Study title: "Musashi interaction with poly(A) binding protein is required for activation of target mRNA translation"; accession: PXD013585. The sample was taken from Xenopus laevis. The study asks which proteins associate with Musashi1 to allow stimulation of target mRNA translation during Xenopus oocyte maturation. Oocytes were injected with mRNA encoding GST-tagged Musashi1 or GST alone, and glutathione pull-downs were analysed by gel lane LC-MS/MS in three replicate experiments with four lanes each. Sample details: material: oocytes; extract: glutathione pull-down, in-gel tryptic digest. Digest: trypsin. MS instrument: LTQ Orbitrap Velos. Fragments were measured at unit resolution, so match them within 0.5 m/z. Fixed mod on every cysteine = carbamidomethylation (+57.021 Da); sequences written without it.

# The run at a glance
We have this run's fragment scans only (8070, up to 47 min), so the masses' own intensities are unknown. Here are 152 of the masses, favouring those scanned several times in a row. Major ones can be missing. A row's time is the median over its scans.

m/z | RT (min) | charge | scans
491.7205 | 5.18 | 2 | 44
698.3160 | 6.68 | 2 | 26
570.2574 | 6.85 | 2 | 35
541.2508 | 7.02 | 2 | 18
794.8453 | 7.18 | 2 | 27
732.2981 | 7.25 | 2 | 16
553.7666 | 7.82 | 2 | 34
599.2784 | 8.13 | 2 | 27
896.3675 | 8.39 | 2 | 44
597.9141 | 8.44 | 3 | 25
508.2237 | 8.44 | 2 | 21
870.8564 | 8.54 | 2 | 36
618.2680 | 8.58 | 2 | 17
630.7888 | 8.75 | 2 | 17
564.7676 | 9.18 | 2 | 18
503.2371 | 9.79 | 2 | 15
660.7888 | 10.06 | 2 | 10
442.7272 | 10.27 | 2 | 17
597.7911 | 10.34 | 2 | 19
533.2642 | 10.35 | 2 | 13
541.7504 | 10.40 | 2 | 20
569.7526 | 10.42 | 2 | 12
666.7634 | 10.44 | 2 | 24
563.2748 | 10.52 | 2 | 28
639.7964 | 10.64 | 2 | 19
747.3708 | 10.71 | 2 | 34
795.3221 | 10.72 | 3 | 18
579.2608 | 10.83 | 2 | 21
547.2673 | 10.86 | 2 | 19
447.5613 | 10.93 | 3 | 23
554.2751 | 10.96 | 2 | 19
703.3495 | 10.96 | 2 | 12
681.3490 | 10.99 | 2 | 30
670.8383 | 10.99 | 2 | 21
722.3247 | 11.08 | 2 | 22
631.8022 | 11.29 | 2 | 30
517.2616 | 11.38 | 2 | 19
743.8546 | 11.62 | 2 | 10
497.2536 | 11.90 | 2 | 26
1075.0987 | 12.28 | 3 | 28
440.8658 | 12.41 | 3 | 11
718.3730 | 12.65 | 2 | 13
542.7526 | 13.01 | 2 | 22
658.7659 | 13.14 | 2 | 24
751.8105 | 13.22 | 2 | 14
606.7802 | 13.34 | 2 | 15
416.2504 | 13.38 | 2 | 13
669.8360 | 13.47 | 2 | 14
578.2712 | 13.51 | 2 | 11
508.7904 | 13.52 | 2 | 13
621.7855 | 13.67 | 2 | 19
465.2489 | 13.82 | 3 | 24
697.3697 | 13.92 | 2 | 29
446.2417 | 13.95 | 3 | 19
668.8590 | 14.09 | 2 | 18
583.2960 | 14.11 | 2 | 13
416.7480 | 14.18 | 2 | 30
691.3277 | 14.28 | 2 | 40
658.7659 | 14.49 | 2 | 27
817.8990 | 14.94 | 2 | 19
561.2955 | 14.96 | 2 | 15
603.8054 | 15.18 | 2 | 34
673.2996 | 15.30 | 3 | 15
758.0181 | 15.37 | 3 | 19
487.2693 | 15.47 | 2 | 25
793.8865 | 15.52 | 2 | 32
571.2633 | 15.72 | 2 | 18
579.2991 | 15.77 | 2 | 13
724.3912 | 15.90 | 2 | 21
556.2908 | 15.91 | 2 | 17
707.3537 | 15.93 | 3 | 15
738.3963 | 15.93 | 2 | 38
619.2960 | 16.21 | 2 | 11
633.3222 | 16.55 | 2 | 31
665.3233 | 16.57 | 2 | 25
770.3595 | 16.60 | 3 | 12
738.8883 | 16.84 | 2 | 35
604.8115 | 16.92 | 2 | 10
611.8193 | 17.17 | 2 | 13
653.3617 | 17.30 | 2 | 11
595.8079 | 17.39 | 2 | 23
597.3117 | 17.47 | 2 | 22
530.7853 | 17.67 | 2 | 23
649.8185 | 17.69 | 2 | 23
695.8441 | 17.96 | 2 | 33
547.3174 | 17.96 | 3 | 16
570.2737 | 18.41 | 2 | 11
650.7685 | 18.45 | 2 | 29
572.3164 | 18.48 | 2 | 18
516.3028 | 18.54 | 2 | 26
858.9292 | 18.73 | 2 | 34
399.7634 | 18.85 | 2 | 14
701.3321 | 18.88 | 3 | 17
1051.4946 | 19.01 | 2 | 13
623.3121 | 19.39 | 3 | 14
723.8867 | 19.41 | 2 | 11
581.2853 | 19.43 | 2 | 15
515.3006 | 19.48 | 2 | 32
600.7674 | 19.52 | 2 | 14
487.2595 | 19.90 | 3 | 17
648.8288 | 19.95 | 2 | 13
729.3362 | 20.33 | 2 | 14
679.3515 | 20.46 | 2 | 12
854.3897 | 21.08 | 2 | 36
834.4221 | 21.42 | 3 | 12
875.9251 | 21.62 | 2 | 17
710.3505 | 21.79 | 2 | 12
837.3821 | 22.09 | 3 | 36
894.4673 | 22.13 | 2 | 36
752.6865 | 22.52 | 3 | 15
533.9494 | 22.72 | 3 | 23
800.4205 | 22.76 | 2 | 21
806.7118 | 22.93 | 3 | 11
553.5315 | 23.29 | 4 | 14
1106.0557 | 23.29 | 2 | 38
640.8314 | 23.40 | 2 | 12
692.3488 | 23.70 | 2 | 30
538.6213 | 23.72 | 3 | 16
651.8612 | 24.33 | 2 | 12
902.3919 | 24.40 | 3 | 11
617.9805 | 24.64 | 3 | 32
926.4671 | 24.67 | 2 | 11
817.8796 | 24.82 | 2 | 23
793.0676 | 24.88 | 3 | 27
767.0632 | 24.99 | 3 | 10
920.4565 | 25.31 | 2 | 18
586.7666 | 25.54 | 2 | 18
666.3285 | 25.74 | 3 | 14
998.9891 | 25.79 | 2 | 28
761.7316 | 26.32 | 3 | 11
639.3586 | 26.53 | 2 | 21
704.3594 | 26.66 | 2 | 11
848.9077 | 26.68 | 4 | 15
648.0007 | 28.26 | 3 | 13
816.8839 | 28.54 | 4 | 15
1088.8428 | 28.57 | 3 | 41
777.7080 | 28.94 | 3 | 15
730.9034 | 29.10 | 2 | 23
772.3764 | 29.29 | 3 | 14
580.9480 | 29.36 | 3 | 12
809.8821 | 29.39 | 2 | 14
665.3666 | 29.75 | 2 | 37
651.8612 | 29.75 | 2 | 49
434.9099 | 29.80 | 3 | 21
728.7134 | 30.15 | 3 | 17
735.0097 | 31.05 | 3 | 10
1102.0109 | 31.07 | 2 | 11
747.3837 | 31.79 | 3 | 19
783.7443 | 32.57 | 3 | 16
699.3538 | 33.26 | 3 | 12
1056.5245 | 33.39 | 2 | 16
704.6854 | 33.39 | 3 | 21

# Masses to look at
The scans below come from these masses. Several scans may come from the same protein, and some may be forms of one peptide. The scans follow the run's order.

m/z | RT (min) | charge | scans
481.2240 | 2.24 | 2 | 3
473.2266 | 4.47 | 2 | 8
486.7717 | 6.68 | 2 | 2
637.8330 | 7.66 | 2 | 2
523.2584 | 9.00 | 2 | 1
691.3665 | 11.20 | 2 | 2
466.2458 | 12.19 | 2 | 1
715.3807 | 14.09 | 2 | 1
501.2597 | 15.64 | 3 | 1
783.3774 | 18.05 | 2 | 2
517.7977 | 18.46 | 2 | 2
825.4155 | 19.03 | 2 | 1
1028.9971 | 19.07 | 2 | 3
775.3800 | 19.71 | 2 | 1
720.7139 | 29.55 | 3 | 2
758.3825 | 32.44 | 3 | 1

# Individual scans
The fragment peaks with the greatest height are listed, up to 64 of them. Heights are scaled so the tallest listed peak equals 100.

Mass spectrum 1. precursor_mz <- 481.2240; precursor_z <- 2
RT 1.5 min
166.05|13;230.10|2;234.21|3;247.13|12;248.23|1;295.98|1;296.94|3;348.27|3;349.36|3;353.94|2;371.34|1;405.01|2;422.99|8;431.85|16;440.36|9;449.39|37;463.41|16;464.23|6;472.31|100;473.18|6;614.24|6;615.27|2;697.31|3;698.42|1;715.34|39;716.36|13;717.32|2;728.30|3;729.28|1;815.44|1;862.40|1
Assignments: 234.21 = y2 +SK | 614.24 = y6 | 715.34 = y7 +T | 431.85 = y8++ +M[Oxidation] | 247.13 = b2 +VM[Oxidation] | 348.27 = b3 +T | 728.30 = b7 | 815.44 = b8 +S | 697.31 = y7-H2O | 349.36 = y7-H2O++ | 230.10 = b2-NH3 | 472.31 = p-H2O++ | 615.27 = y6 M+1 | 698.42 = y7-H2O M+1 | 716.36 = y7 M+1 | 729.28 = b7 M+1
Top hit: VM[Oxidation]TEGGHSK [confident, 99%]

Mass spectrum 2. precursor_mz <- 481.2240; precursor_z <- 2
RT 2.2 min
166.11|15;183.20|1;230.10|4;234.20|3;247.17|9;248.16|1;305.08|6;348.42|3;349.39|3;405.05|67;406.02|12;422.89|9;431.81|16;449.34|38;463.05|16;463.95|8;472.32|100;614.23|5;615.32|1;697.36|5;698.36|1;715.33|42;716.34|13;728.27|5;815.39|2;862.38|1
The same precursor as scan 1. Shared peaks include that scan's b2, b7, b8, y2, y6, y7 and y8++.
Assignments: 234.20 = y2 +SK | 614.23 = y6 | 715.33 = y7 +T | 862.38 = y8 +M[Oxidation] | 431.81 = y8++ | 247.17 = b2 +VM[Oxidation] | 728.27 = b7 | 815.39 = b8 +S | 697.36 = y7-H2O | 349.39 = y7-H2O++ | 422.89 = y8-H2O++ | 230.10 = b2-NH3 | 472.32 = p-H2O++ | 615.32 = y6 M+1 | 716.34 = y7 M+1
Top hit: VM[Oxidation]TEGGHSK [confident, 99%]

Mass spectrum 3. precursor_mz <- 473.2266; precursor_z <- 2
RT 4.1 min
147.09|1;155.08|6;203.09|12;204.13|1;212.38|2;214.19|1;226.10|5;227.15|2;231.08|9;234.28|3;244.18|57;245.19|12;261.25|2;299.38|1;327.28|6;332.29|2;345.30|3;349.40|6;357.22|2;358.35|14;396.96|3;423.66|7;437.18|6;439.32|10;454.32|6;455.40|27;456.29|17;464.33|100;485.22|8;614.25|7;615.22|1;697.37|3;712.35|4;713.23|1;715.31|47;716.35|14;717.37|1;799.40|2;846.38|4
Against scan 1, this peptide measures about 15.99 Da lighter. The peaks in common include that scan's y6 and y7. Shifted by that mass, divided by the ion's charge: that scan's b2 to 231.08, b3 to 332.29, b7 to 712.35, b8 to 799.40, y8++ to 423.66.
Assignments: 147.09 = y1 +K | 485.22 = y5 | 614.25 = y6 +E | 715.31 = y7 +T | 358.35 = y7++ | 846.38 = y8 +M | 423.66 = y8++ | 231.08 = b2 +VM | 332.29 = b3 +T | 712.35 = b7 | 799.40 = b8 +S | 697.37 = y7-H2O | 203.09 = a2 | 464.33 = p-H2O++ | 615.22 = y6 M+1 | 713.23 = b7 M+1 | 716.35 = y7 M+1
Top hit: VMTEGGHSK [confident, 99%]

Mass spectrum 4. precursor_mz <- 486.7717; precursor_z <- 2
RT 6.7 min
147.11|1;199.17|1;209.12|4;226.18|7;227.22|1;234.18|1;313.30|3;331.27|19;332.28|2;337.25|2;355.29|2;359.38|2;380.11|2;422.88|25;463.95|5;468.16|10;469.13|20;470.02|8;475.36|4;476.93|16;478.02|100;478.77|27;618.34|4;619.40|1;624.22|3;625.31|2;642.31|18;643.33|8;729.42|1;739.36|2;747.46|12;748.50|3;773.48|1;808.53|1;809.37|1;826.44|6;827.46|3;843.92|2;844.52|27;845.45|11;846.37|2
Assignments: 147.11 = y1 +K | 234.18 = y2 +S | 331.27 = y3 +P | 618.34 = y6 +TSV | 747.46 = y7 +E | 844.52 = y8 +P | 422.88 = y8++ | 226.18 = b2 +KP | 642.31 = b6 | 313.30 = y3-H2O | 729.42 = y7-H2O | 209.12 = b2-NH3 | 337.25 = b3-H2O | 624.22 = b6-H2O | 478.02 = p-H2O++ | 619.40 = y6 M+1 | 643.33 = b6 M+1 | 748.50 = y7 M+1 | 845.45 = y8 M+1
Top hit: KPETSVPSK [confident, 99%]

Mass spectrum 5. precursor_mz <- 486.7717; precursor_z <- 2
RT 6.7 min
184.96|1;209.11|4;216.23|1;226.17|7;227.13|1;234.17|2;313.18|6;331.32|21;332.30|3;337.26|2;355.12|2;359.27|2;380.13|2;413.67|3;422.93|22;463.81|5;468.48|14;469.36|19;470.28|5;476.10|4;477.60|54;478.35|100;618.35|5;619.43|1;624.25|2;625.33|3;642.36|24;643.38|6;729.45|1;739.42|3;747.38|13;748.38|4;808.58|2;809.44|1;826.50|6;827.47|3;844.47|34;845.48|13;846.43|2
The same precursor as scan 4 and at about the same time. The peaks in common include scan 4's b2, b6, y2, y3, y6, y7, y8 and y8++.
Assignments: 234.17 = y2 +SK | 331.32 = y3 +P | 618.35 = y6 +TSV | 747.38 = y7 +E | 844.47 = y8 +P | 422.93 = y8++ | 226.17 = b2 +KP | 642.36 = b6 | 739.42 = b7 +P | 313.18 = y3-H2O | 209.11 = b2-NH3 | 624.25 = b6-H2O | 625.33 = b6-NH3 | 477.60 = p-H2O++ | 619.43 = y6 M+1 | 643.38 = b6 M+1 | 748.38 = y7 M+1 | 845.48 = y8 M+1
Top hit: KPETSVPSK [confident, 99%]

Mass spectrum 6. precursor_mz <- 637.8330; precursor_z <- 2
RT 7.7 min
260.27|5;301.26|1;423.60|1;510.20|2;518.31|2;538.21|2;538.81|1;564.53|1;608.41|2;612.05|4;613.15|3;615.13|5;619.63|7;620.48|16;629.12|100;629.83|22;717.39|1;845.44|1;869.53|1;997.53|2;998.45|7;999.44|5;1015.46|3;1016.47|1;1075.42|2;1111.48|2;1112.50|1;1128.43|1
Assignments: 260.27 = y2 +IK | 518.31 = y4 +EE | 1015.46 = b9 | 612.05 = b6-NH3 | 997.53 = b9-H2O | 998.45 = b9-NH3 | 999.44 = b9-NH3 M+1 | 1016.47 = b9 M+1
Top hit: QATEQAKEEIK [confident, 99%]

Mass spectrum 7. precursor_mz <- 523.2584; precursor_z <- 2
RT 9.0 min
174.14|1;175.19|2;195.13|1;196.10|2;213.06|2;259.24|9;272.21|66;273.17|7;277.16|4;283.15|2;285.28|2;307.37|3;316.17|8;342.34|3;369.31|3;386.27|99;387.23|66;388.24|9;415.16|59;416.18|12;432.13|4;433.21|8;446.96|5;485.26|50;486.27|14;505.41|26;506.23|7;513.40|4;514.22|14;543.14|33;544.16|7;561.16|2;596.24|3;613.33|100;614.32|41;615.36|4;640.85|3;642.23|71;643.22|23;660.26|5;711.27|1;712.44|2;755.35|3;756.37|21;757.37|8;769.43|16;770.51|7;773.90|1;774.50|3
Assignments: 272.21 = y2 +PR | 386.27 = y3 +N | 485.26 = y4 +V | 613.33 = y5 +Q | 307.37 = y5++ | 769.43 = y7 +GV | 277.16 = b2 +EM[Oxidation] | 433.21 = b4 +GV | 660.26 = b6 +QV | 774.50 = b7 +N | 596.24 = y5-NH3 | 316.17 = b3-H2O | 415.16 = b4-H2O | 543.14 = b5-H2O | 642.23 = b6-H2O | 756.37 = b7-H2O | 514.22 = p-H2O++ | 416.18 = b4-H2O M+1 | 486.27 = y4 M+1 | 614.32 = y5 M+1 | 643.22 = b6-H2O M+1 | 770.51 = y7 M+1
Top hit: EM[Oxidation]GVQVNPR [confident, 99%]

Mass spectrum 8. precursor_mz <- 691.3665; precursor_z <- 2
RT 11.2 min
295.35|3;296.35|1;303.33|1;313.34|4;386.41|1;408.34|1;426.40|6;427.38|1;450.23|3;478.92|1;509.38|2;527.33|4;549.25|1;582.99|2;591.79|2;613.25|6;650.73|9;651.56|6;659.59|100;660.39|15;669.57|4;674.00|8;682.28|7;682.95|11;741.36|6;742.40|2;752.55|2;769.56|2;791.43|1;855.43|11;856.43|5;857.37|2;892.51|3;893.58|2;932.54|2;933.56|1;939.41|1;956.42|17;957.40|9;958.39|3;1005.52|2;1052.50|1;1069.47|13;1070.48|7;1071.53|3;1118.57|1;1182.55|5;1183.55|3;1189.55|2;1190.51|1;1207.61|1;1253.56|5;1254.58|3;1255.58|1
Assignments: 450.23 = y3 +M[Oxidation]QR | 613.25 = y4 +Y | 741.36 = y5 +Q | 855.43 = y6 +N | 956.42 = y7 +T | 1069.47 = y8 +L | 1182.55 = y9 +I | 1253.56 = y10 +A | 313.34 = b3 +KAI | 426.40 = b4 +L | 527.33 = b5 +T | 769.56 = b7 +NQ | 932.54 = b8 +Y | 1207.61 = b10 +M[Oxidation]Q | 509.38 = b5-H2O | 682.28 = p-H2O++ | 427.38 = b4 M+1 | 742.40 = y5 M+1 | 856.43 = y6 M+1 | 933.56 = b8 M+1 | 957.40 = y7 M+1 | 1070.48 = y8 M+1 | 1183.55 = y9 M+1 | 1254.58 = y10 M+1
Top hit: KAILTNQYM[Oxidation]QR [confident, 99%]

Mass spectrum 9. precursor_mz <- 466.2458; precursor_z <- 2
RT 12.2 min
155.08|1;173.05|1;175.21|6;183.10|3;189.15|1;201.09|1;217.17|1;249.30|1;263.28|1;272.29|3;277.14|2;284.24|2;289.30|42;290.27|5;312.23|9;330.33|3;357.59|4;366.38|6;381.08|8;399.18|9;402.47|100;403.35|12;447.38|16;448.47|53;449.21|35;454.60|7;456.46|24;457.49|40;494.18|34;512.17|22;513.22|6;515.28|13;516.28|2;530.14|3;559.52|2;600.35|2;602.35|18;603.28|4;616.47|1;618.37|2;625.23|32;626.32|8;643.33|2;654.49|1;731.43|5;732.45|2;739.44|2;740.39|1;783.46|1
Assignments: 175.21 = y1 +R | 289.30 = y2 +N | 402.47 = y3 +L | 515.28 = y4 +L | 602.35 = y5 +S | 731.43 = y6 +E | 366.38 = y6++ | 330.33 = b3 +EAE | 530.14 = b5 +SL | 272.29 = y2-NH3 | 183.10 = b2-H2O | 312.23 = b3-H2O | 399.18 = b4-H2O | 512.17 = b5-H2O | 625.23 = b6-H2O | 739.44 = b7-H2O | 457.49 = p-H2O++ | 403.35 = y3 M+1 | 513.22 = b5-H2O M+1 | 516.28 = y4 M+1 | 603.28 = y5 M+1 | 626.32 = b6-H2O M+1 | 732.45 = y6 M+1
Top hit: EAESLLNR [confident, 99%]

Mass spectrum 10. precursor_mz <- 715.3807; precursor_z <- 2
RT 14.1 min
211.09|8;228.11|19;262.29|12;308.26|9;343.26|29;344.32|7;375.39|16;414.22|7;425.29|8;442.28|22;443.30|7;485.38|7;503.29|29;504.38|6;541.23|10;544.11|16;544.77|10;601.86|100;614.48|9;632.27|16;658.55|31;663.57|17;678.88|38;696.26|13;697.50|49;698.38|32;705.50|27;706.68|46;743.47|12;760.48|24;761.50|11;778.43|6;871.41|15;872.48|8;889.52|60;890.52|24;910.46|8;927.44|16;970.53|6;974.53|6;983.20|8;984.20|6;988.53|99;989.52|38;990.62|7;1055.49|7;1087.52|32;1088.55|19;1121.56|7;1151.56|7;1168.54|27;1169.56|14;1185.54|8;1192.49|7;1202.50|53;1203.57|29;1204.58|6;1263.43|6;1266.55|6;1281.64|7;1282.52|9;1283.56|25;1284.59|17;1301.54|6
Assignments: 262.29 = y2 +DK | 375.39 = y3 +I | 503.29 = y4 +K | 632.27 = y5 +E | 760.48 = y6 +Q | 889.52 = y7 +E | 988.53 = y8 +V | 1087.52 = y9 +V | 1202.50 = y10 +D | 601.86 = y10++ | 658.55 = y11++ +L | 228.11 = b2 +NL | 343.26 = b3 +D | 442.28 = b4 +V | 541.23 = b5 +V | 927.44 = b8 +EQE | 1055.49 = b9 +K | 1168.54 = b10 +I | 1283.56 = b11 +D | 485.38 = y4-H2O | 871.41 = y7-H2O | 970.53 = y8-H2O | 1185.54 = y10-NH3 | 211.09 = b2-NH3 | 425.29 = b4-NH3 | 910.46 = b8-NH3 | 1151.56 = b10-NH3 | 1266.55 = b11-NH3 | 414.22 = a4 | 706.68 = p-H2O++ | 443.30 = b4 M+1 | 504.38 = y4 M+1 | 761.50 = y6 M+1 | 872.48 = y7-H2O M+1 | 890.52 = y7 M+1 | 989.52 = y8 M+1 | 1088.55 = y9 M+1 | 1169.56 = b10 M+1 | 1203.57 = y10 M+1 | 1284.59 = b11 M+1
Top hit: NLDVVEQEKIDK [confident, 99%]

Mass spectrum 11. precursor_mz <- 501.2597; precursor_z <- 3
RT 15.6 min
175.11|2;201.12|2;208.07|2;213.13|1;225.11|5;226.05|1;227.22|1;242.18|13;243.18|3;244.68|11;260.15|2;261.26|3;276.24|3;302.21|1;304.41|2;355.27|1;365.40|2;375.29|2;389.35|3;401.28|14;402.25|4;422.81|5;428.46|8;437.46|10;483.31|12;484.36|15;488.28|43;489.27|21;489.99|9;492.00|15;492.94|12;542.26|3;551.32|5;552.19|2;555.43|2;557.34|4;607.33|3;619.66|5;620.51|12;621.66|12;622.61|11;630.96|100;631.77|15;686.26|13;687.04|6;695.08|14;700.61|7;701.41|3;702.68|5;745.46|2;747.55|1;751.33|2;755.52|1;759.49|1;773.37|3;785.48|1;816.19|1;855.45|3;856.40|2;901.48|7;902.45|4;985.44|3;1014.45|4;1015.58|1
Assignments: 175.11 = y1 +R | 401.28 = y3 +PE | 488.28 = y4 +S | 244.68 = y4++ | 773.37 = y7 +DGL | 985.44 = y9 +PD | 557.34 = y10++ +K | 630.96 = y11++ +F | 695.08 = y12++ +Q | 242.18 = b2 +IQ | 389.35 = b3 +F | 422.81 = b7++ | 901.48 = b8 +G | 1014.45 = b9 +L | 551.32 = b10++ +S | 484.36 = y9-H2O++ | 225.11 = b2-NH3 | 686.26 = y12-H2O++ or y12-NH3++ | 402.25 = y3 M+1 | 902.45 = b8 M+1 | 1015.58 = b9 M+1
Top hit: IQFKPDDGLSPER [possible, 50%]; IQFKPDDGISPER [possible, 50%]

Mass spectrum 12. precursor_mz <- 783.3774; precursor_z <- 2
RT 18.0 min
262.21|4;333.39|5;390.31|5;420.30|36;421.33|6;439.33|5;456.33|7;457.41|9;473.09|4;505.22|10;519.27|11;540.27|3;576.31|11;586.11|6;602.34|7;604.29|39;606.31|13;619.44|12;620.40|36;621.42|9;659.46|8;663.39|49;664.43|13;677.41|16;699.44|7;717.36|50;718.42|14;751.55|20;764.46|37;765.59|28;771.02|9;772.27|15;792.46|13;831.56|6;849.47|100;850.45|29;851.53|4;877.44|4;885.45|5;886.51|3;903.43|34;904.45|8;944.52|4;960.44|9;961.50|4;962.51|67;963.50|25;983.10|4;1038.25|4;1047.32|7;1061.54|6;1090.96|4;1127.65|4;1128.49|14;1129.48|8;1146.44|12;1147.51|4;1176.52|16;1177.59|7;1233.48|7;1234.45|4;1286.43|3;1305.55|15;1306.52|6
Assignments: 262.21 = y2 +SR | 333.39 = y3 +A | 420.30 = y4 +S | 519.27 = y5 +V | 606.31 = y6 +S | 663.39 = y7 +G | 792.46 = y8 +E | 849.47 = y9 +G | 962.51 = y10 +L | 1061.54 = y11 +V | 1176.52 = y12 +D | 1305.55 = y13 +E | 390.31 = b3 +M[Oxidation]IE | 505.22 = b4 +D | 604.29 = b5 +V | 717.36 = b6 +L | 903.43 = b8 +GE | 960.44 = b9 +G | 1146.44 = b11 +SV | 1233.48 = b12 +S | 831.56 = y9-H2O | 944.52 = y10-H2O | 699.44 = b6-H2O | 885.45 = b8-H2O | 1128.49 = b11-H2O | 576.31 = a5 | 421.33 = y4 M+1 | 664.43 = y7 M+1 | 718.42 = b6 M+1 | 850.45 = y9 M+1 | 886.51 = b8-H2O M+1 | 904.45 = b8 M+1 | 961.50 = b9 M+1 | 963.50 = y10 M+1 | 1129.48 = b11-H2O M+1 | 1147.51 = b11 M+1 | 1177.59 = y12 M+1 | 1234.45 = b12 M+1 | 1306.52 = y13 M+1
Top hit: M[Oxidation]IEDVLGEGSVSASR [confident, 99%]

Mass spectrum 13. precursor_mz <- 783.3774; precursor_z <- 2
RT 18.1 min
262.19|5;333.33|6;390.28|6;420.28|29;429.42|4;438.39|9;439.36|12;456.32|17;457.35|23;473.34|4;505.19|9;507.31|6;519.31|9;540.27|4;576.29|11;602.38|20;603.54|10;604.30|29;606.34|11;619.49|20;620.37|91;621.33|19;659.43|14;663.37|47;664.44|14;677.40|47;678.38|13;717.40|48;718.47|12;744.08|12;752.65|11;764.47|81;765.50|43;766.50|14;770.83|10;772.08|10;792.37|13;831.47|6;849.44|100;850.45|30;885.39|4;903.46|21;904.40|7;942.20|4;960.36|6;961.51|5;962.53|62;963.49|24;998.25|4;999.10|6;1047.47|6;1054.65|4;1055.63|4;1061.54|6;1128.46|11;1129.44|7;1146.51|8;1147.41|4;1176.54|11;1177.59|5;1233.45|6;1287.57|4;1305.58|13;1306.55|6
The same precursor as scan 12 and at about the same time. The peaks in common include scan 12's y6, y7, y8, y9, y10, y11, y12 and y13.
Assignments: 262.19 = y2 +SR | 333.33 = y3 +A | 420.28 = y4 +S | 519.31 = y5 +V | 606.34 = y6 +S | 663.37 = y7 +G | 792.37 = y8 +E | 849.44 = y9 +G | 962.53 = y10 +L | 1061.54 = y11 +V | 1176.54 = y12 +D | 1305.58 = y13 +E | 390.28 = b3 +M[Oxidation]IE | 505.19 = b4 +D | 604.30 = b5 +V | 717.40 = b6 +L | 903.46 = b8 +GE | 960.36 = b9 +G | 1047.47 = b10 +S | 1146.51 = b11 +V | 1233.45 = b12 +S | 831.47 = y9-H2O | 885.39 = b8-H2O | 1128.46 = b11-H2O | 576.29 = a5 | 664.44 = y7 M+1 | 718.47 = b6 M+1 | 850.45 = y9 M+1 | 904.40 = b8 M+1 | 961.51 = b9 M+1 | 963.49 = y10 M+1 | 1129.44 = b11-H2O M+1 | 1147.41 = b11 M+1 | 1177.59 = y12 M+1 | 1306.55 = y13 M+1
Top hit: M[Oxidation]IEDVLGEGSVSASR [confident, 99%]

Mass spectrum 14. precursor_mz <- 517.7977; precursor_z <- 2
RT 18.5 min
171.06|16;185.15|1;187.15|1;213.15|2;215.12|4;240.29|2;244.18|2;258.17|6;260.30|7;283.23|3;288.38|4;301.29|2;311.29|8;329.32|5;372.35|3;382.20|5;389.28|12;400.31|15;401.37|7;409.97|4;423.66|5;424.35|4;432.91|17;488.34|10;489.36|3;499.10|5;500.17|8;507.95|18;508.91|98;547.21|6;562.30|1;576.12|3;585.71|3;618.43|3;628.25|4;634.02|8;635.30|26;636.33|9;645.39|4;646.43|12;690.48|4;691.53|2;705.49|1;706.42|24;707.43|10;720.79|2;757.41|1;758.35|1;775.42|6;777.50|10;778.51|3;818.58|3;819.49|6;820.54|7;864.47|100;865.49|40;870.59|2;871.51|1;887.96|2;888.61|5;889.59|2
Assignments: 260.30 = y2 +IK | 389.28 = y3 +E | 488.34 = y4 +V | 635.30 = y5 +F | 706.42 = y6 +A | 777.50 = y7 +A | 864.47 = y8 +S | 432.91 = y8++ | 171.06 = b2 +AV | 258.17 = b3 +S | 329.32 = b4 +A | 400.31 = b5 +A | 547.21 = b6 +F | 646.43 = b7 +V | 775.42 = b8 +E | 888.61 = b9 +I | 240.29 = b3-H2O | 311.29 = b4-H2O | 382.20 = b5-H2O | 757.41 = b8-H2O | 301.29 = a4 | 508.91 = p-H2O++ | 489.36 = y4 M+1 | 636.33 = y5 M+1 | 707.43 = y6 M+1 | 778.51 = y7 M+1 | 865.49 = y8 M+1 | 889.59 = b9 M+1
Top hit: AVSAAFVEIK [confident, 99%]

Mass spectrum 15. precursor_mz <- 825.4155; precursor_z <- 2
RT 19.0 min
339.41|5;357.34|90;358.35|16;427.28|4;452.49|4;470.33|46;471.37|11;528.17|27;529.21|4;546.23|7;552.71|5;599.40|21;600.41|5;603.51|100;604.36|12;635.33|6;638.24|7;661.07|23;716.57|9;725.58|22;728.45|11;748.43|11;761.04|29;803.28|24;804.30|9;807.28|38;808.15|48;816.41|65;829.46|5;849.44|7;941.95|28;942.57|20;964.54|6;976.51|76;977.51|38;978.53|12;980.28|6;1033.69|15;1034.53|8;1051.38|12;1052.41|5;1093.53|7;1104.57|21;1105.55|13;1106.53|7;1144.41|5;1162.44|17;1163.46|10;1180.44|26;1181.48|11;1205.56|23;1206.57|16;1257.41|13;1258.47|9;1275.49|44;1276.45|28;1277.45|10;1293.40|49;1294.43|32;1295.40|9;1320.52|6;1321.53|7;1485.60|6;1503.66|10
Assignments: 357.34 = y3 +PLK | 470.33 = y4 +I | 599.40 = y5 +E | 728.45 = y6 +E | 829.46 = y7 +T | 976.51 = y8 +F | 1104.57 = y9 +K | 552.71 = y9++ | 1205.56 = y10 +T | 603.51 = y10++ | 1320.52 = y11 +D | 661.07 = y11++ | 725.58 = y12++ +Q[Deamidated] | 761.04 = y13++ +A | 546.23 = b5 | 1051.38 = b9 | 1180.44 = b10 +E | 1293.40 = b11 +I | 1503.66 = b13 +PL | 716.57 = y12-H2O++ | 427.28 = b4-H2O | 528.17 = b5-H2O | 803.28 = b7-H2O | 1162.44 = b10-H2O | 1275.49 = b11-H2O | 1485.60 = b13-H2O | 816.41 = p-H2O++ | 358.35 = y3 M+1 | 471.37 = y4 M+1 | 600.41 = y5 M+1 | 977.51 = y8 M+1 | 1052.41 = b9 M+1 | 1105.55 = y9 M+1 | 1181.48 = b10 M+1 | 1206.57 = y10 M+1 | 1276.45 = b11-H2O M+1 | 1294.43 = b11 M+1
Top hit: EAQ[Deamidated]DTKFTEEIPLK [confident, 98%]

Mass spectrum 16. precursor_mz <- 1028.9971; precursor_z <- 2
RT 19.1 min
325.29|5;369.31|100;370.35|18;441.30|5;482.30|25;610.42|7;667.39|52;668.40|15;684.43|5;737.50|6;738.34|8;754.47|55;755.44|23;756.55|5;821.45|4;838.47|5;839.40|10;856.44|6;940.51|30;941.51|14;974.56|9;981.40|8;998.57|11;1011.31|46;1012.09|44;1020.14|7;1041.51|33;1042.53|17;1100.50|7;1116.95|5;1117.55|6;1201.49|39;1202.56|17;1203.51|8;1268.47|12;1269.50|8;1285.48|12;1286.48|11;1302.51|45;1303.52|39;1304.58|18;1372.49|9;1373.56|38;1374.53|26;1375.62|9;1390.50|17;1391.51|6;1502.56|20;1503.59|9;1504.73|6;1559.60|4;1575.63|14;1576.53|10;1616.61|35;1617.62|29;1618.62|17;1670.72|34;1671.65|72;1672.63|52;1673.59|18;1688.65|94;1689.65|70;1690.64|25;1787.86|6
Assignments: 369.31 = y3 +PPR | 482.30 = y4 +L | 610.42 = y5 +Q | 667.39 = y6 +G | 754.47 = y7 +S | 940.51 = y8 +W | 1041.51 = y9 +T | 1201.49 = y10 +C | 1302.51 = y11 +T | 1373.56 = y12 +A | 1502.56 = y13 +E | 1616.61 = y14 +N | 441.30 = b5 | 684.43 = b7 +NE | 856.44 = b9 +AT | 1117.55 = b11 +CT | 1390.50 = b13 +WS | 1575.63 = b15 +GQ | 1688.65 = b16 +L | 325.29 = b4-NH3 | 738.34 = b8-NH3 | 838.47 = b9-H2O | 839.40 = b9-NH3 | 998.57 = b10-H2O | 1100.50 = b11-NH3 | 1372.49 = b13-H2O | 1670.72 = b16-H2O | 1671.65 = b16-NH3 | 1285.48 = b12-H2O or y11-NH3 | 1020.14 = p-H2O++ | 370.35 = y3 M+1 | 668.40 = y6 M+1 | 941.51 = y8 M+1 | 1042.53 = y9 M+1 | 1202.56 = y10 M+1 | 1374.53 = y12 M+1 | 1391.51 = b13 M+1 | 1503.59 = y13 M+1 | 1576.53 = b15 M+1 | 1617.62 = y14 M+1 | 1672.63 = b16-NH3 M+1 | 1689.65 = b16 M+1
Top hit: QAAAVNEATCTWSGQLPPR [confident, 99%]

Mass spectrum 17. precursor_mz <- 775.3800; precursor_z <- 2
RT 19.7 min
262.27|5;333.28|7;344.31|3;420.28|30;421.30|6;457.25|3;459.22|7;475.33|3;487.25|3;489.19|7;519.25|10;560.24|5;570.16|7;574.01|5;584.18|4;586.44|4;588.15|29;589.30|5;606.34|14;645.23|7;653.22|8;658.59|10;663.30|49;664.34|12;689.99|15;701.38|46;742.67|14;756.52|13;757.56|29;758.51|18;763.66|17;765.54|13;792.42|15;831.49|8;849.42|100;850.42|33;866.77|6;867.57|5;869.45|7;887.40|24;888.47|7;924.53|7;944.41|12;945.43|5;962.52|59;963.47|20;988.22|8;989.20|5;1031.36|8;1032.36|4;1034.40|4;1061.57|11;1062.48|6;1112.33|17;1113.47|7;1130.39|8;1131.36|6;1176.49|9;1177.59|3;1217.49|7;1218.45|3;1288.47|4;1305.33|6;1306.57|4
Compared with scan 12, this peptide measures about 15.99 Da lighter. The peaks in common include that scan's y5, y6, y7, y8, y9, y10, y11 and y12. Moved by the same mass: that scan's b4 to 489.19, b5 to 588.15, b6 to 701.38, b8 to 887.40, b9 to 944.41.
Assignments: 262.27 = y2 +SR | 333.28 = y3 +A | 420.28 = y4 +S | 519.25 = y5 +V | 606.34 = y6 +S | 663.30 = y7 +G | 792.42 = y8 +E | 849.42 = y9 +G | 962.52 = y10 +L | 1061.57 = y11 +V | 1176.49 = y12 +D | 653.22 = y13++ +E | 489.19 = b4 | 588.15 = b5 +V | 701.38 = b6 +L | 887.40 = b8 +GE | 944.41 = b9 +G | 1031.36 = b10 +S | 1217.49 = b12 +VS | 831.49 = y9-H2O | 869.45 = b8-H2O | 560.24 = a5 | 421.30 = y4 M+1 | 664.34 = y7 M+1 | 850.42 = y9 M+1 | 888.47 = b8 M+1 | 963.47 = y10 M+1 | 1032.36 = b10 M+1 | 1062.48 = y11 M+1 | 1177.59 = y12 M+1 | 1218.45 = b12 M+1
Top hit: MIEDVLGEGSVSASR [confident, 99%]

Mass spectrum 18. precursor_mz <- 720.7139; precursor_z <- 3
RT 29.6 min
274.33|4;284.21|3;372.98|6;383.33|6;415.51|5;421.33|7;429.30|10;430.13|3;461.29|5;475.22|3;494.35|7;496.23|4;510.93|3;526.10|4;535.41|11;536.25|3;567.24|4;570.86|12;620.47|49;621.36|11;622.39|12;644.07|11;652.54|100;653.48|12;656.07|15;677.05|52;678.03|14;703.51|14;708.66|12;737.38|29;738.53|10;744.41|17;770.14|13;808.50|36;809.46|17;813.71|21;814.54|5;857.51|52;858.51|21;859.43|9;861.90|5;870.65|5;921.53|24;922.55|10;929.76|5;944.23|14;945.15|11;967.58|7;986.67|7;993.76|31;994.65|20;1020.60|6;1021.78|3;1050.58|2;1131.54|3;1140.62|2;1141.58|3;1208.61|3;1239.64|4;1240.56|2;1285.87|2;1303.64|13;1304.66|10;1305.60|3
Assignments: 274.33 = y2 +VR | 421.33 = y3 +F | 535.41 = y4 +N | 622.39 = y5 +S | 737.38 = y6 +D | 808.50 = y7 +A | 921.53 = y8 +L | 461.29 = y8++ | 1020.60 = y9 +V | 510.93 = y9++ | 1303.64 = y11 +PW | 652.54 = y11++ | 744.41 = b6 | 372.98 = b6++ | 857.51 = b7 +I | 429.30 = b7++ | 1140.62 = b9 +PW | 570.86 = b9++ | 1239.64 = b10 +V | 620.47 = b10++ | 677.05 = b11++ +L | 770.14 = b13++ +AD | 870.65 = b15++ +SN | 944.23 = b16++ +F | 993.76 = b17++ +V | 703.51 = b12-H2O++ | 813.71 = b14++ or y14-H2O++ | 536.25 = y4 M+1 | 738.53 = y6 M+1 | 809.46 = y7 M+1 | 858.51 = b7 M+1 | 922.55 = y8 M+1 | 1021.78 = y9 M+1 | 1240.56 = b10 M+1 | 1304.66 = y11 M+1
Top hit: CKEVQVIPWVLADSNFVR [confident, 99%]

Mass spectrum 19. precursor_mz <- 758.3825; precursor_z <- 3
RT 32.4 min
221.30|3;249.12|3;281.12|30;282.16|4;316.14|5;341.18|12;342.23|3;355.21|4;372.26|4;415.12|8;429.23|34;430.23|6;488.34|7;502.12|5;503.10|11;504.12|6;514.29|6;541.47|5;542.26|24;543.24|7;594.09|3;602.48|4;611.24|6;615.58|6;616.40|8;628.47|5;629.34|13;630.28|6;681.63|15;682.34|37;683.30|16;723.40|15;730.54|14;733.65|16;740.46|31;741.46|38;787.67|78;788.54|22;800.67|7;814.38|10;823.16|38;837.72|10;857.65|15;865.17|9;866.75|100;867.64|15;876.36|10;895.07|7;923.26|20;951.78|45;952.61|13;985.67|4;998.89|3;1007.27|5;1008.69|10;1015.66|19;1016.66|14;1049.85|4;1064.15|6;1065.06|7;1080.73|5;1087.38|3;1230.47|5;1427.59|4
Assignments: 488.34 = y4 | 616.40 = y5 +Q | 800.67 = y7 +AL | 1015.66 = y9 +NT | 615.58 = y11++ +DV | 730.54 = y13++ +VM | 787.67 = y15++ +GG | 823.16 = y16++ +A | 866.75 = y17++ +S | 923.26 = y18++ +I | 951.78 = y19++ +G | 1080.73 = y21++ +EE | 372.26 = b3 +[Acetyl]-AEE | 429.23 = b4 +G | 542.26 = b5 +I | 629.34 = b6 +S | 814.38 = b9 +AGG | 1064.15 = b21++ | 341.18 = y3-H2O | 857.65 = y17-H2O++ | 611.24 = b6-H2O | 682.34 = b7-H2O | 430.23 = b4 M+1 | 543.24 = b5 M+1 | 630.28 = b6 M+1 | 683.30 = b7-H2O M+1 | 1016.66 = y9 M+1
Top hit: [Acetyl]-AEEGISAGGVMDVNTALQEVLK [confident, 99%]

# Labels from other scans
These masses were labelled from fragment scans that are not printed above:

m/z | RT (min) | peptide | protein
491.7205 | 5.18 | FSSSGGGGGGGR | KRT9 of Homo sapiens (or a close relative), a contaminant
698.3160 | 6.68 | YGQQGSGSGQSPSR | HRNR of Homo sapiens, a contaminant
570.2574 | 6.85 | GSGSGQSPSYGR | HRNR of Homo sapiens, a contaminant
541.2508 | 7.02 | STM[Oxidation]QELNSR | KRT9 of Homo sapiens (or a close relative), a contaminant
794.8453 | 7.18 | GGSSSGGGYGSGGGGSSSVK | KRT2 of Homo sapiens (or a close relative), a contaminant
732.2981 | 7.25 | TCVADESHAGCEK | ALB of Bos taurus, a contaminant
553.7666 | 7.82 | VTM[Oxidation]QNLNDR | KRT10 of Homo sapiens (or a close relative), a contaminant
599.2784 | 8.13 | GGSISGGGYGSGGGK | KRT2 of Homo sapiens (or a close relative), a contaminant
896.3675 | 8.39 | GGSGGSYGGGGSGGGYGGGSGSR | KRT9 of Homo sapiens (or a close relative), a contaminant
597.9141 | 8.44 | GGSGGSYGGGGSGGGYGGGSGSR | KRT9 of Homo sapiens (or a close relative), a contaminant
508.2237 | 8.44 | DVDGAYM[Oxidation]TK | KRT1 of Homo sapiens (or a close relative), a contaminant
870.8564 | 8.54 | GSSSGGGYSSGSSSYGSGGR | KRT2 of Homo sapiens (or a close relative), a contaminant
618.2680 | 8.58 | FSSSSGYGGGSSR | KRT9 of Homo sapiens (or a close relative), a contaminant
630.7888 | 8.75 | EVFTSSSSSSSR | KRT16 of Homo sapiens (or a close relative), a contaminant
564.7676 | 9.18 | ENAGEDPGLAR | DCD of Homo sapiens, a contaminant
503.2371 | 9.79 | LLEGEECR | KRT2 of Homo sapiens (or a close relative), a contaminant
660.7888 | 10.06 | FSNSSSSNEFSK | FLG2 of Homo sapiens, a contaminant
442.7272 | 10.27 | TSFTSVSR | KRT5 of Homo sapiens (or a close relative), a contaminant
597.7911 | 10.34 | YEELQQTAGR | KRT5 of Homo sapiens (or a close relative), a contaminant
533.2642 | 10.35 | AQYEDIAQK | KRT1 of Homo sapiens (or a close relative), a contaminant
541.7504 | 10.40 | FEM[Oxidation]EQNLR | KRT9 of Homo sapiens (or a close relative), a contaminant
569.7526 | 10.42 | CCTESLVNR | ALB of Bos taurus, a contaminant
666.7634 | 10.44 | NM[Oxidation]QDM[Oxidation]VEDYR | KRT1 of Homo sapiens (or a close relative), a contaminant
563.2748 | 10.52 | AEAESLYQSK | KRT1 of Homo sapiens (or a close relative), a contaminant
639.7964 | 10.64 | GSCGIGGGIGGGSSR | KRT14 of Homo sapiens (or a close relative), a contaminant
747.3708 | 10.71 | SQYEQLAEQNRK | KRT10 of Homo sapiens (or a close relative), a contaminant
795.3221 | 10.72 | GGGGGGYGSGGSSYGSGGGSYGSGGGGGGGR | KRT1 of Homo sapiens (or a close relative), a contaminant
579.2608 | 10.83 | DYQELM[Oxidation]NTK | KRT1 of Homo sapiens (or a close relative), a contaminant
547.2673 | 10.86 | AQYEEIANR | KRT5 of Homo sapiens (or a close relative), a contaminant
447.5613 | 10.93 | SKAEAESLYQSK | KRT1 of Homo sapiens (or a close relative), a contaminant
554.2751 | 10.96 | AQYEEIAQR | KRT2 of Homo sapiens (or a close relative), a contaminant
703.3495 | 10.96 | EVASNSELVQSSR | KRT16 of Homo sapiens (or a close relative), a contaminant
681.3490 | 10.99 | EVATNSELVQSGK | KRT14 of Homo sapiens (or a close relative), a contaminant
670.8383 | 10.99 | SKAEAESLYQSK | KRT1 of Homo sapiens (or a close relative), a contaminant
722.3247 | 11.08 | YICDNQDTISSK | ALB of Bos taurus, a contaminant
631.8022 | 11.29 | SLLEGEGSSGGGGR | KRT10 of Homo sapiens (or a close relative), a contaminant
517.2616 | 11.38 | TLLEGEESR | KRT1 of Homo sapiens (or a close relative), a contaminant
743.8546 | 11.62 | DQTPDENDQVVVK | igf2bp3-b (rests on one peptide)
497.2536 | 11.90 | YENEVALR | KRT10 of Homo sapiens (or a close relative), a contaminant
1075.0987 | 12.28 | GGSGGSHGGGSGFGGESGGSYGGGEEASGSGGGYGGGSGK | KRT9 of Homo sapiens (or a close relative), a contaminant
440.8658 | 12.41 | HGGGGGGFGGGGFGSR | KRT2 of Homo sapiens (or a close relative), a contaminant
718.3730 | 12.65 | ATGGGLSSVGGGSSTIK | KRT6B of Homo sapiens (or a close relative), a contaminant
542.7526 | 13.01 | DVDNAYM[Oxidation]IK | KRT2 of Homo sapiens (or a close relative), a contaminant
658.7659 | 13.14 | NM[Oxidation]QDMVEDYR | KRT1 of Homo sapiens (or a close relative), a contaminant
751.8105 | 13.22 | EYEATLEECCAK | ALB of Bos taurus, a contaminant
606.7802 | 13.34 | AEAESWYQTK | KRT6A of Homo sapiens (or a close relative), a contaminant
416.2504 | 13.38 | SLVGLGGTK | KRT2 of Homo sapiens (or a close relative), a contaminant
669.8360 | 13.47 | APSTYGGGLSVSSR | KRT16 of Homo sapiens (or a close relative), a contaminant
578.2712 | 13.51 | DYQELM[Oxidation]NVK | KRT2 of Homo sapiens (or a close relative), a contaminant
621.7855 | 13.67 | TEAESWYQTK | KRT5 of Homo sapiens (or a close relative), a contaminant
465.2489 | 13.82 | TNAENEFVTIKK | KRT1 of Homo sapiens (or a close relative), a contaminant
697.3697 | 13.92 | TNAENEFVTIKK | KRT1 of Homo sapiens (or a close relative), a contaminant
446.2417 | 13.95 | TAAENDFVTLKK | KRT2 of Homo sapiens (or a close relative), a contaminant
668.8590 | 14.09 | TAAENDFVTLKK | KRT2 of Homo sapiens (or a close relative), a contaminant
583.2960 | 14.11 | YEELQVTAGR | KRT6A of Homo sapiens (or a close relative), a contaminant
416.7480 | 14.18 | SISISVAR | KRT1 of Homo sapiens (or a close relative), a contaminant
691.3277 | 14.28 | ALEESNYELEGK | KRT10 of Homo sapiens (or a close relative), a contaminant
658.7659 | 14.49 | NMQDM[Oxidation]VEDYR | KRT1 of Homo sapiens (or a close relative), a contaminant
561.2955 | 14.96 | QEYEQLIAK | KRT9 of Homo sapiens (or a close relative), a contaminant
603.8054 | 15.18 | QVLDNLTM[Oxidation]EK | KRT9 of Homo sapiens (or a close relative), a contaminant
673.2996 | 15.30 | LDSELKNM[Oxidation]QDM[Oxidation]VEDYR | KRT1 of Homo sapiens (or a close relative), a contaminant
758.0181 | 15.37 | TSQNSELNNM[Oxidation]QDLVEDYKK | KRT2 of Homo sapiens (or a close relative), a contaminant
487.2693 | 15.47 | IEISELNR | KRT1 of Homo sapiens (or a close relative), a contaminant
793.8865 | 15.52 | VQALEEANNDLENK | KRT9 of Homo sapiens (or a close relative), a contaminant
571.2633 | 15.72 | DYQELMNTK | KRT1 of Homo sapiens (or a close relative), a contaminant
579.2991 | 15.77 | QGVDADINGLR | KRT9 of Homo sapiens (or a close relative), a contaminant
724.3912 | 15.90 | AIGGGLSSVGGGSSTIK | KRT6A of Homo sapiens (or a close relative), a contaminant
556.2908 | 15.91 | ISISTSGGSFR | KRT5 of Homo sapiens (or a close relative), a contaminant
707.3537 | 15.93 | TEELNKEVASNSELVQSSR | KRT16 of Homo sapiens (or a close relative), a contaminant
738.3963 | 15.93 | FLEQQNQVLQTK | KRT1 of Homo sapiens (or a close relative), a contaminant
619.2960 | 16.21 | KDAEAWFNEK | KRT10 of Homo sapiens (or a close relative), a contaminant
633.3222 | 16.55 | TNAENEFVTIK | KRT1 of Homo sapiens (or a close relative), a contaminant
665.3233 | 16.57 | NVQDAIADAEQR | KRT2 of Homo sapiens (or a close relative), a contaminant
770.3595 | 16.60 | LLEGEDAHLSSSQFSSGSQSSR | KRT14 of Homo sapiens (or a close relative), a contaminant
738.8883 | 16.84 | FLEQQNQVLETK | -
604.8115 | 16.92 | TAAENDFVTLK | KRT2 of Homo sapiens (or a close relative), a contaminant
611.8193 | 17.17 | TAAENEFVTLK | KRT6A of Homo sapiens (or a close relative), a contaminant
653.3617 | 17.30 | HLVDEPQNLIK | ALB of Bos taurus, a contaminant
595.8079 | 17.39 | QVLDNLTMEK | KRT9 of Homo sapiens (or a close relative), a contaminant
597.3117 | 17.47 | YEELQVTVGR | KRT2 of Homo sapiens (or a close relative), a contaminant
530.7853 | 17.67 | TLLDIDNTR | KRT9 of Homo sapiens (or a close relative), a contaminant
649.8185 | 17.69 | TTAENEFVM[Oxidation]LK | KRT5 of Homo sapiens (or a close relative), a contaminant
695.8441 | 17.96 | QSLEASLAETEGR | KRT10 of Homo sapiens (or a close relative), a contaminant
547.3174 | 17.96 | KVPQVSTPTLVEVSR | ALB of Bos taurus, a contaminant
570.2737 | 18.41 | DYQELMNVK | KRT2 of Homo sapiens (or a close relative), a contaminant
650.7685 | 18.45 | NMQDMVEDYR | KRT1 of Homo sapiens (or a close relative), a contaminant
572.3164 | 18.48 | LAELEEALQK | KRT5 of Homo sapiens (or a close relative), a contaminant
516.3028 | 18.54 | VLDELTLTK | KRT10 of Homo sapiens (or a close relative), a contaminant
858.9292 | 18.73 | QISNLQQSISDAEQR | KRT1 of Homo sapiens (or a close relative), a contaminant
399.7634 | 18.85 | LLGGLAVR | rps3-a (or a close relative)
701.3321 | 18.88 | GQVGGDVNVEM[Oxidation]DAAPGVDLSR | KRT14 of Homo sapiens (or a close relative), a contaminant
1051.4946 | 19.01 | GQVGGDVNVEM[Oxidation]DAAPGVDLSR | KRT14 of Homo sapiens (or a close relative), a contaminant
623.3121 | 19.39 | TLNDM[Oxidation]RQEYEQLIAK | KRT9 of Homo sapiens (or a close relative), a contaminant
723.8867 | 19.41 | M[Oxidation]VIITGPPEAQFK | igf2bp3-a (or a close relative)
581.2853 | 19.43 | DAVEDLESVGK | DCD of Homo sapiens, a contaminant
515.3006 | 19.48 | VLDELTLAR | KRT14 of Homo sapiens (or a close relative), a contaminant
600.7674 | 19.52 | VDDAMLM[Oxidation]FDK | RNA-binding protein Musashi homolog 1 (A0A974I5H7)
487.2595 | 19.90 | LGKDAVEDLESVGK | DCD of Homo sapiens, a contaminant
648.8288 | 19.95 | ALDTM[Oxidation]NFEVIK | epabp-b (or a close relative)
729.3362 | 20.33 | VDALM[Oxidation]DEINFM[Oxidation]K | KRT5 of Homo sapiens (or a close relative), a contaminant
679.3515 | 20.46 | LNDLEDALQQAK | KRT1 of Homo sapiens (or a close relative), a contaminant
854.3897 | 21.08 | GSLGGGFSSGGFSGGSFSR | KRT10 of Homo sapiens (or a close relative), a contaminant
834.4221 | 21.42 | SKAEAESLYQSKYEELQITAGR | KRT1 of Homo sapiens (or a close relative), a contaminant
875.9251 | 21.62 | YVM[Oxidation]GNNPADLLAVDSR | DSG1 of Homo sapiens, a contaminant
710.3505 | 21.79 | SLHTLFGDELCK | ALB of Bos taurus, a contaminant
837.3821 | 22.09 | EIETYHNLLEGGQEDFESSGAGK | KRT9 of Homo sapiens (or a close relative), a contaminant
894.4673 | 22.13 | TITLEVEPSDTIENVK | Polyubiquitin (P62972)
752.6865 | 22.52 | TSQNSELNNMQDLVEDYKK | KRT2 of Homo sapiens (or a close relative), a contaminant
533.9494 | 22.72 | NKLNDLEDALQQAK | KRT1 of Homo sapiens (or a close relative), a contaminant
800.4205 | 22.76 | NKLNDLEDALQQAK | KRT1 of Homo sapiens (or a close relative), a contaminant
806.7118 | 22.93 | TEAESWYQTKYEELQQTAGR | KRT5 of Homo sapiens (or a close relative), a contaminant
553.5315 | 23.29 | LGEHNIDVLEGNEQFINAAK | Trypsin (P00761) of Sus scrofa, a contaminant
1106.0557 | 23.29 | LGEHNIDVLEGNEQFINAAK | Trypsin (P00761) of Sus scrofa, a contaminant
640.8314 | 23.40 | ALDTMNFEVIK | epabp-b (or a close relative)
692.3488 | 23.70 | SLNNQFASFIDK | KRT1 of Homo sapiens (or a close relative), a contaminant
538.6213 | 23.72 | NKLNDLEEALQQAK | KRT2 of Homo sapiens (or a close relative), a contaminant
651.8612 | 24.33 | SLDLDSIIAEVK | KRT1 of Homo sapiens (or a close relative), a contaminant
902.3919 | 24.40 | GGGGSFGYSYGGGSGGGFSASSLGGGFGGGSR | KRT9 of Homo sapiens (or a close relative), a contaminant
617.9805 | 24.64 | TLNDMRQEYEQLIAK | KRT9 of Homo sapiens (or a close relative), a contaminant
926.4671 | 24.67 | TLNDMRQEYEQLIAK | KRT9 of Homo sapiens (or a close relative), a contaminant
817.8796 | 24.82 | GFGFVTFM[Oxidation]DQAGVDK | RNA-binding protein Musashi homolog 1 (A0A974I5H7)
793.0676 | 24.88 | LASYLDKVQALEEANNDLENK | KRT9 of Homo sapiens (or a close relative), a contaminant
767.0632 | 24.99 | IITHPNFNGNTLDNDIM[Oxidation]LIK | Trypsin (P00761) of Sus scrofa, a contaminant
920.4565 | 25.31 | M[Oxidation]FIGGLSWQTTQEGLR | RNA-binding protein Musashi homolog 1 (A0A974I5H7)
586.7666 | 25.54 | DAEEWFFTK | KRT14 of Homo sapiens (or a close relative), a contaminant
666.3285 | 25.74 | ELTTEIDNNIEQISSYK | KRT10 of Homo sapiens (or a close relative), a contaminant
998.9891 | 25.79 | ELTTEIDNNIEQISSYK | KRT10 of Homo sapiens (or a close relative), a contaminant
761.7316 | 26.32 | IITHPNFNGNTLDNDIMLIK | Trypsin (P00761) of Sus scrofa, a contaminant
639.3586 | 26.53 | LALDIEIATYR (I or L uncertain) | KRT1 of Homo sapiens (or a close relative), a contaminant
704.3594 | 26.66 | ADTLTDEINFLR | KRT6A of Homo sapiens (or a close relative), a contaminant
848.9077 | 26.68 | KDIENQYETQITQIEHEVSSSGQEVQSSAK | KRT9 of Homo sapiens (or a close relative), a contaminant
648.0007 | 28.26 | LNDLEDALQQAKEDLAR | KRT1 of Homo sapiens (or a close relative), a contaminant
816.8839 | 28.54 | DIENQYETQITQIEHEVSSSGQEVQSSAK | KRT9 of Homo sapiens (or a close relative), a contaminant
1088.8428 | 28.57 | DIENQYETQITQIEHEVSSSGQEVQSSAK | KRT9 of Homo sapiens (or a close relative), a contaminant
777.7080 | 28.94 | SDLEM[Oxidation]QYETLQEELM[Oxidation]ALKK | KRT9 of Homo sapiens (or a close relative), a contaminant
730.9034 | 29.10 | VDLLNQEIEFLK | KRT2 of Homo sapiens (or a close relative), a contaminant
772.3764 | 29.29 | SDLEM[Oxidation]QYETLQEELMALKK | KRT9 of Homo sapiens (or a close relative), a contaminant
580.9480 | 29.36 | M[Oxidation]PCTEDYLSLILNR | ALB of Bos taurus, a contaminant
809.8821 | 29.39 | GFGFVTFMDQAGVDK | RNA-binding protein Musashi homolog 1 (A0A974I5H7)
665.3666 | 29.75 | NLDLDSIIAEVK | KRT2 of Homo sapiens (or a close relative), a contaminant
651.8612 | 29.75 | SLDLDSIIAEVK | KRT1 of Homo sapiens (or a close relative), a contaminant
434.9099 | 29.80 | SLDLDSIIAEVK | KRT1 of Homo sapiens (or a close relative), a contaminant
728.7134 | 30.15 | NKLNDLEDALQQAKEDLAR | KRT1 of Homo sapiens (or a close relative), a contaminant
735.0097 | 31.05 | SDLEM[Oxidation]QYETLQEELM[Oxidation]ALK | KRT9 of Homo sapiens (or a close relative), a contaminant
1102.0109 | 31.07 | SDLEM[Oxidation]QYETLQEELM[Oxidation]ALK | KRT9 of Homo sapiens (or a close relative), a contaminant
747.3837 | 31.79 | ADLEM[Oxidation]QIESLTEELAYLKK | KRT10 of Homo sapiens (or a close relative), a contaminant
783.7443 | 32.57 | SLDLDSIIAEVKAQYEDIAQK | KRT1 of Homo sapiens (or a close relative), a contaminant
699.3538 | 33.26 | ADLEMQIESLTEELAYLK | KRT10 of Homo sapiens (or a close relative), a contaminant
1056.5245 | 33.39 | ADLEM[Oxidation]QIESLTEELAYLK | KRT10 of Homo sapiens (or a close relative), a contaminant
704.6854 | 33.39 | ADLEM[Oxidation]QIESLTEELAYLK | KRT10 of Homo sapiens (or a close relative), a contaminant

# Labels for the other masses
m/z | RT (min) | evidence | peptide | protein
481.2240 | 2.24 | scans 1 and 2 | VM[Oxidation]TEGGHSK | epabp-b (or a close relative)
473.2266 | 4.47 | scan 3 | VMTEGGHSK | epabp-b (or a close relative)
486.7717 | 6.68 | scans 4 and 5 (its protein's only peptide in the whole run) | KPETSVPSK | habp4.S (rests on one peptide)
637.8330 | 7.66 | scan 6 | QATEQAKEEIK | eef1g-b
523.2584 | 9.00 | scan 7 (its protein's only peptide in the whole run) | EM[Oxidation]GVQVNPR | zar2.S (rests on one peptide)
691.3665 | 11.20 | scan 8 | KAILTNQYM[Oxidation]QR | epabp-b (or a close relative)
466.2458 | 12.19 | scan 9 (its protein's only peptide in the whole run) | EAESLLNR | grsf1.L (rests on one peptide)
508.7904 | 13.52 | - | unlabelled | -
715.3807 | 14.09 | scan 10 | NLDVVEQEKIDK | eno1 (or a close relative)
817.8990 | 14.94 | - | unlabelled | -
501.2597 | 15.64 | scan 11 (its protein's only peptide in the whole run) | IQFKPDDGLSPER (I or L uncertain) | fubp3.S (rests on one peptide)
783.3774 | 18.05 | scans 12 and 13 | M[Oxidation]IEDVLGEGSVSASR | eif4enif1.S
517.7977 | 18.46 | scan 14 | AVSAAFVEIK | cpeb1-a (or a close relative)
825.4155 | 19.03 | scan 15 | EAQ[Deamidated]DTKFTEEIPLK | igf2bp3-a (or a close relative)
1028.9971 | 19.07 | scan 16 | QAAAVNEATCTWSGQLPPR | cpeb1-a (or a close relative)
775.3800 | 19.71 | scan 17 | MIEDVLGEGSVSASR | eif4enif1.S
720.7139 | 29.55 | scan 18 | CKEVQVIPWVLADSNFVR | cpeb1-a (or a close relative)
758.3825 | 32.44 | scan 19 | [Acetyl]-AEEGISAGGVMDVNTALQEVLK | rps12

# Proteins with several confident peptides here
- Scans 1, 2, 3 and 8: 2 peptides of Embryonic polyadenylate-binding protein B (epabp-b, Q6GR16). These scans cover residues 325-333 and 375-385 of its 629 residues. Each could also come from a close relative.
- Scans 14, 16 and 18: 3 peptides of Cytoplasmic polyadenylation element-binding protein 1-A (cpeb1-a, Q91572). These scans cover residues 286-304, 405-422 and 489-498 of its 568 residues. Each could also come from a close relative.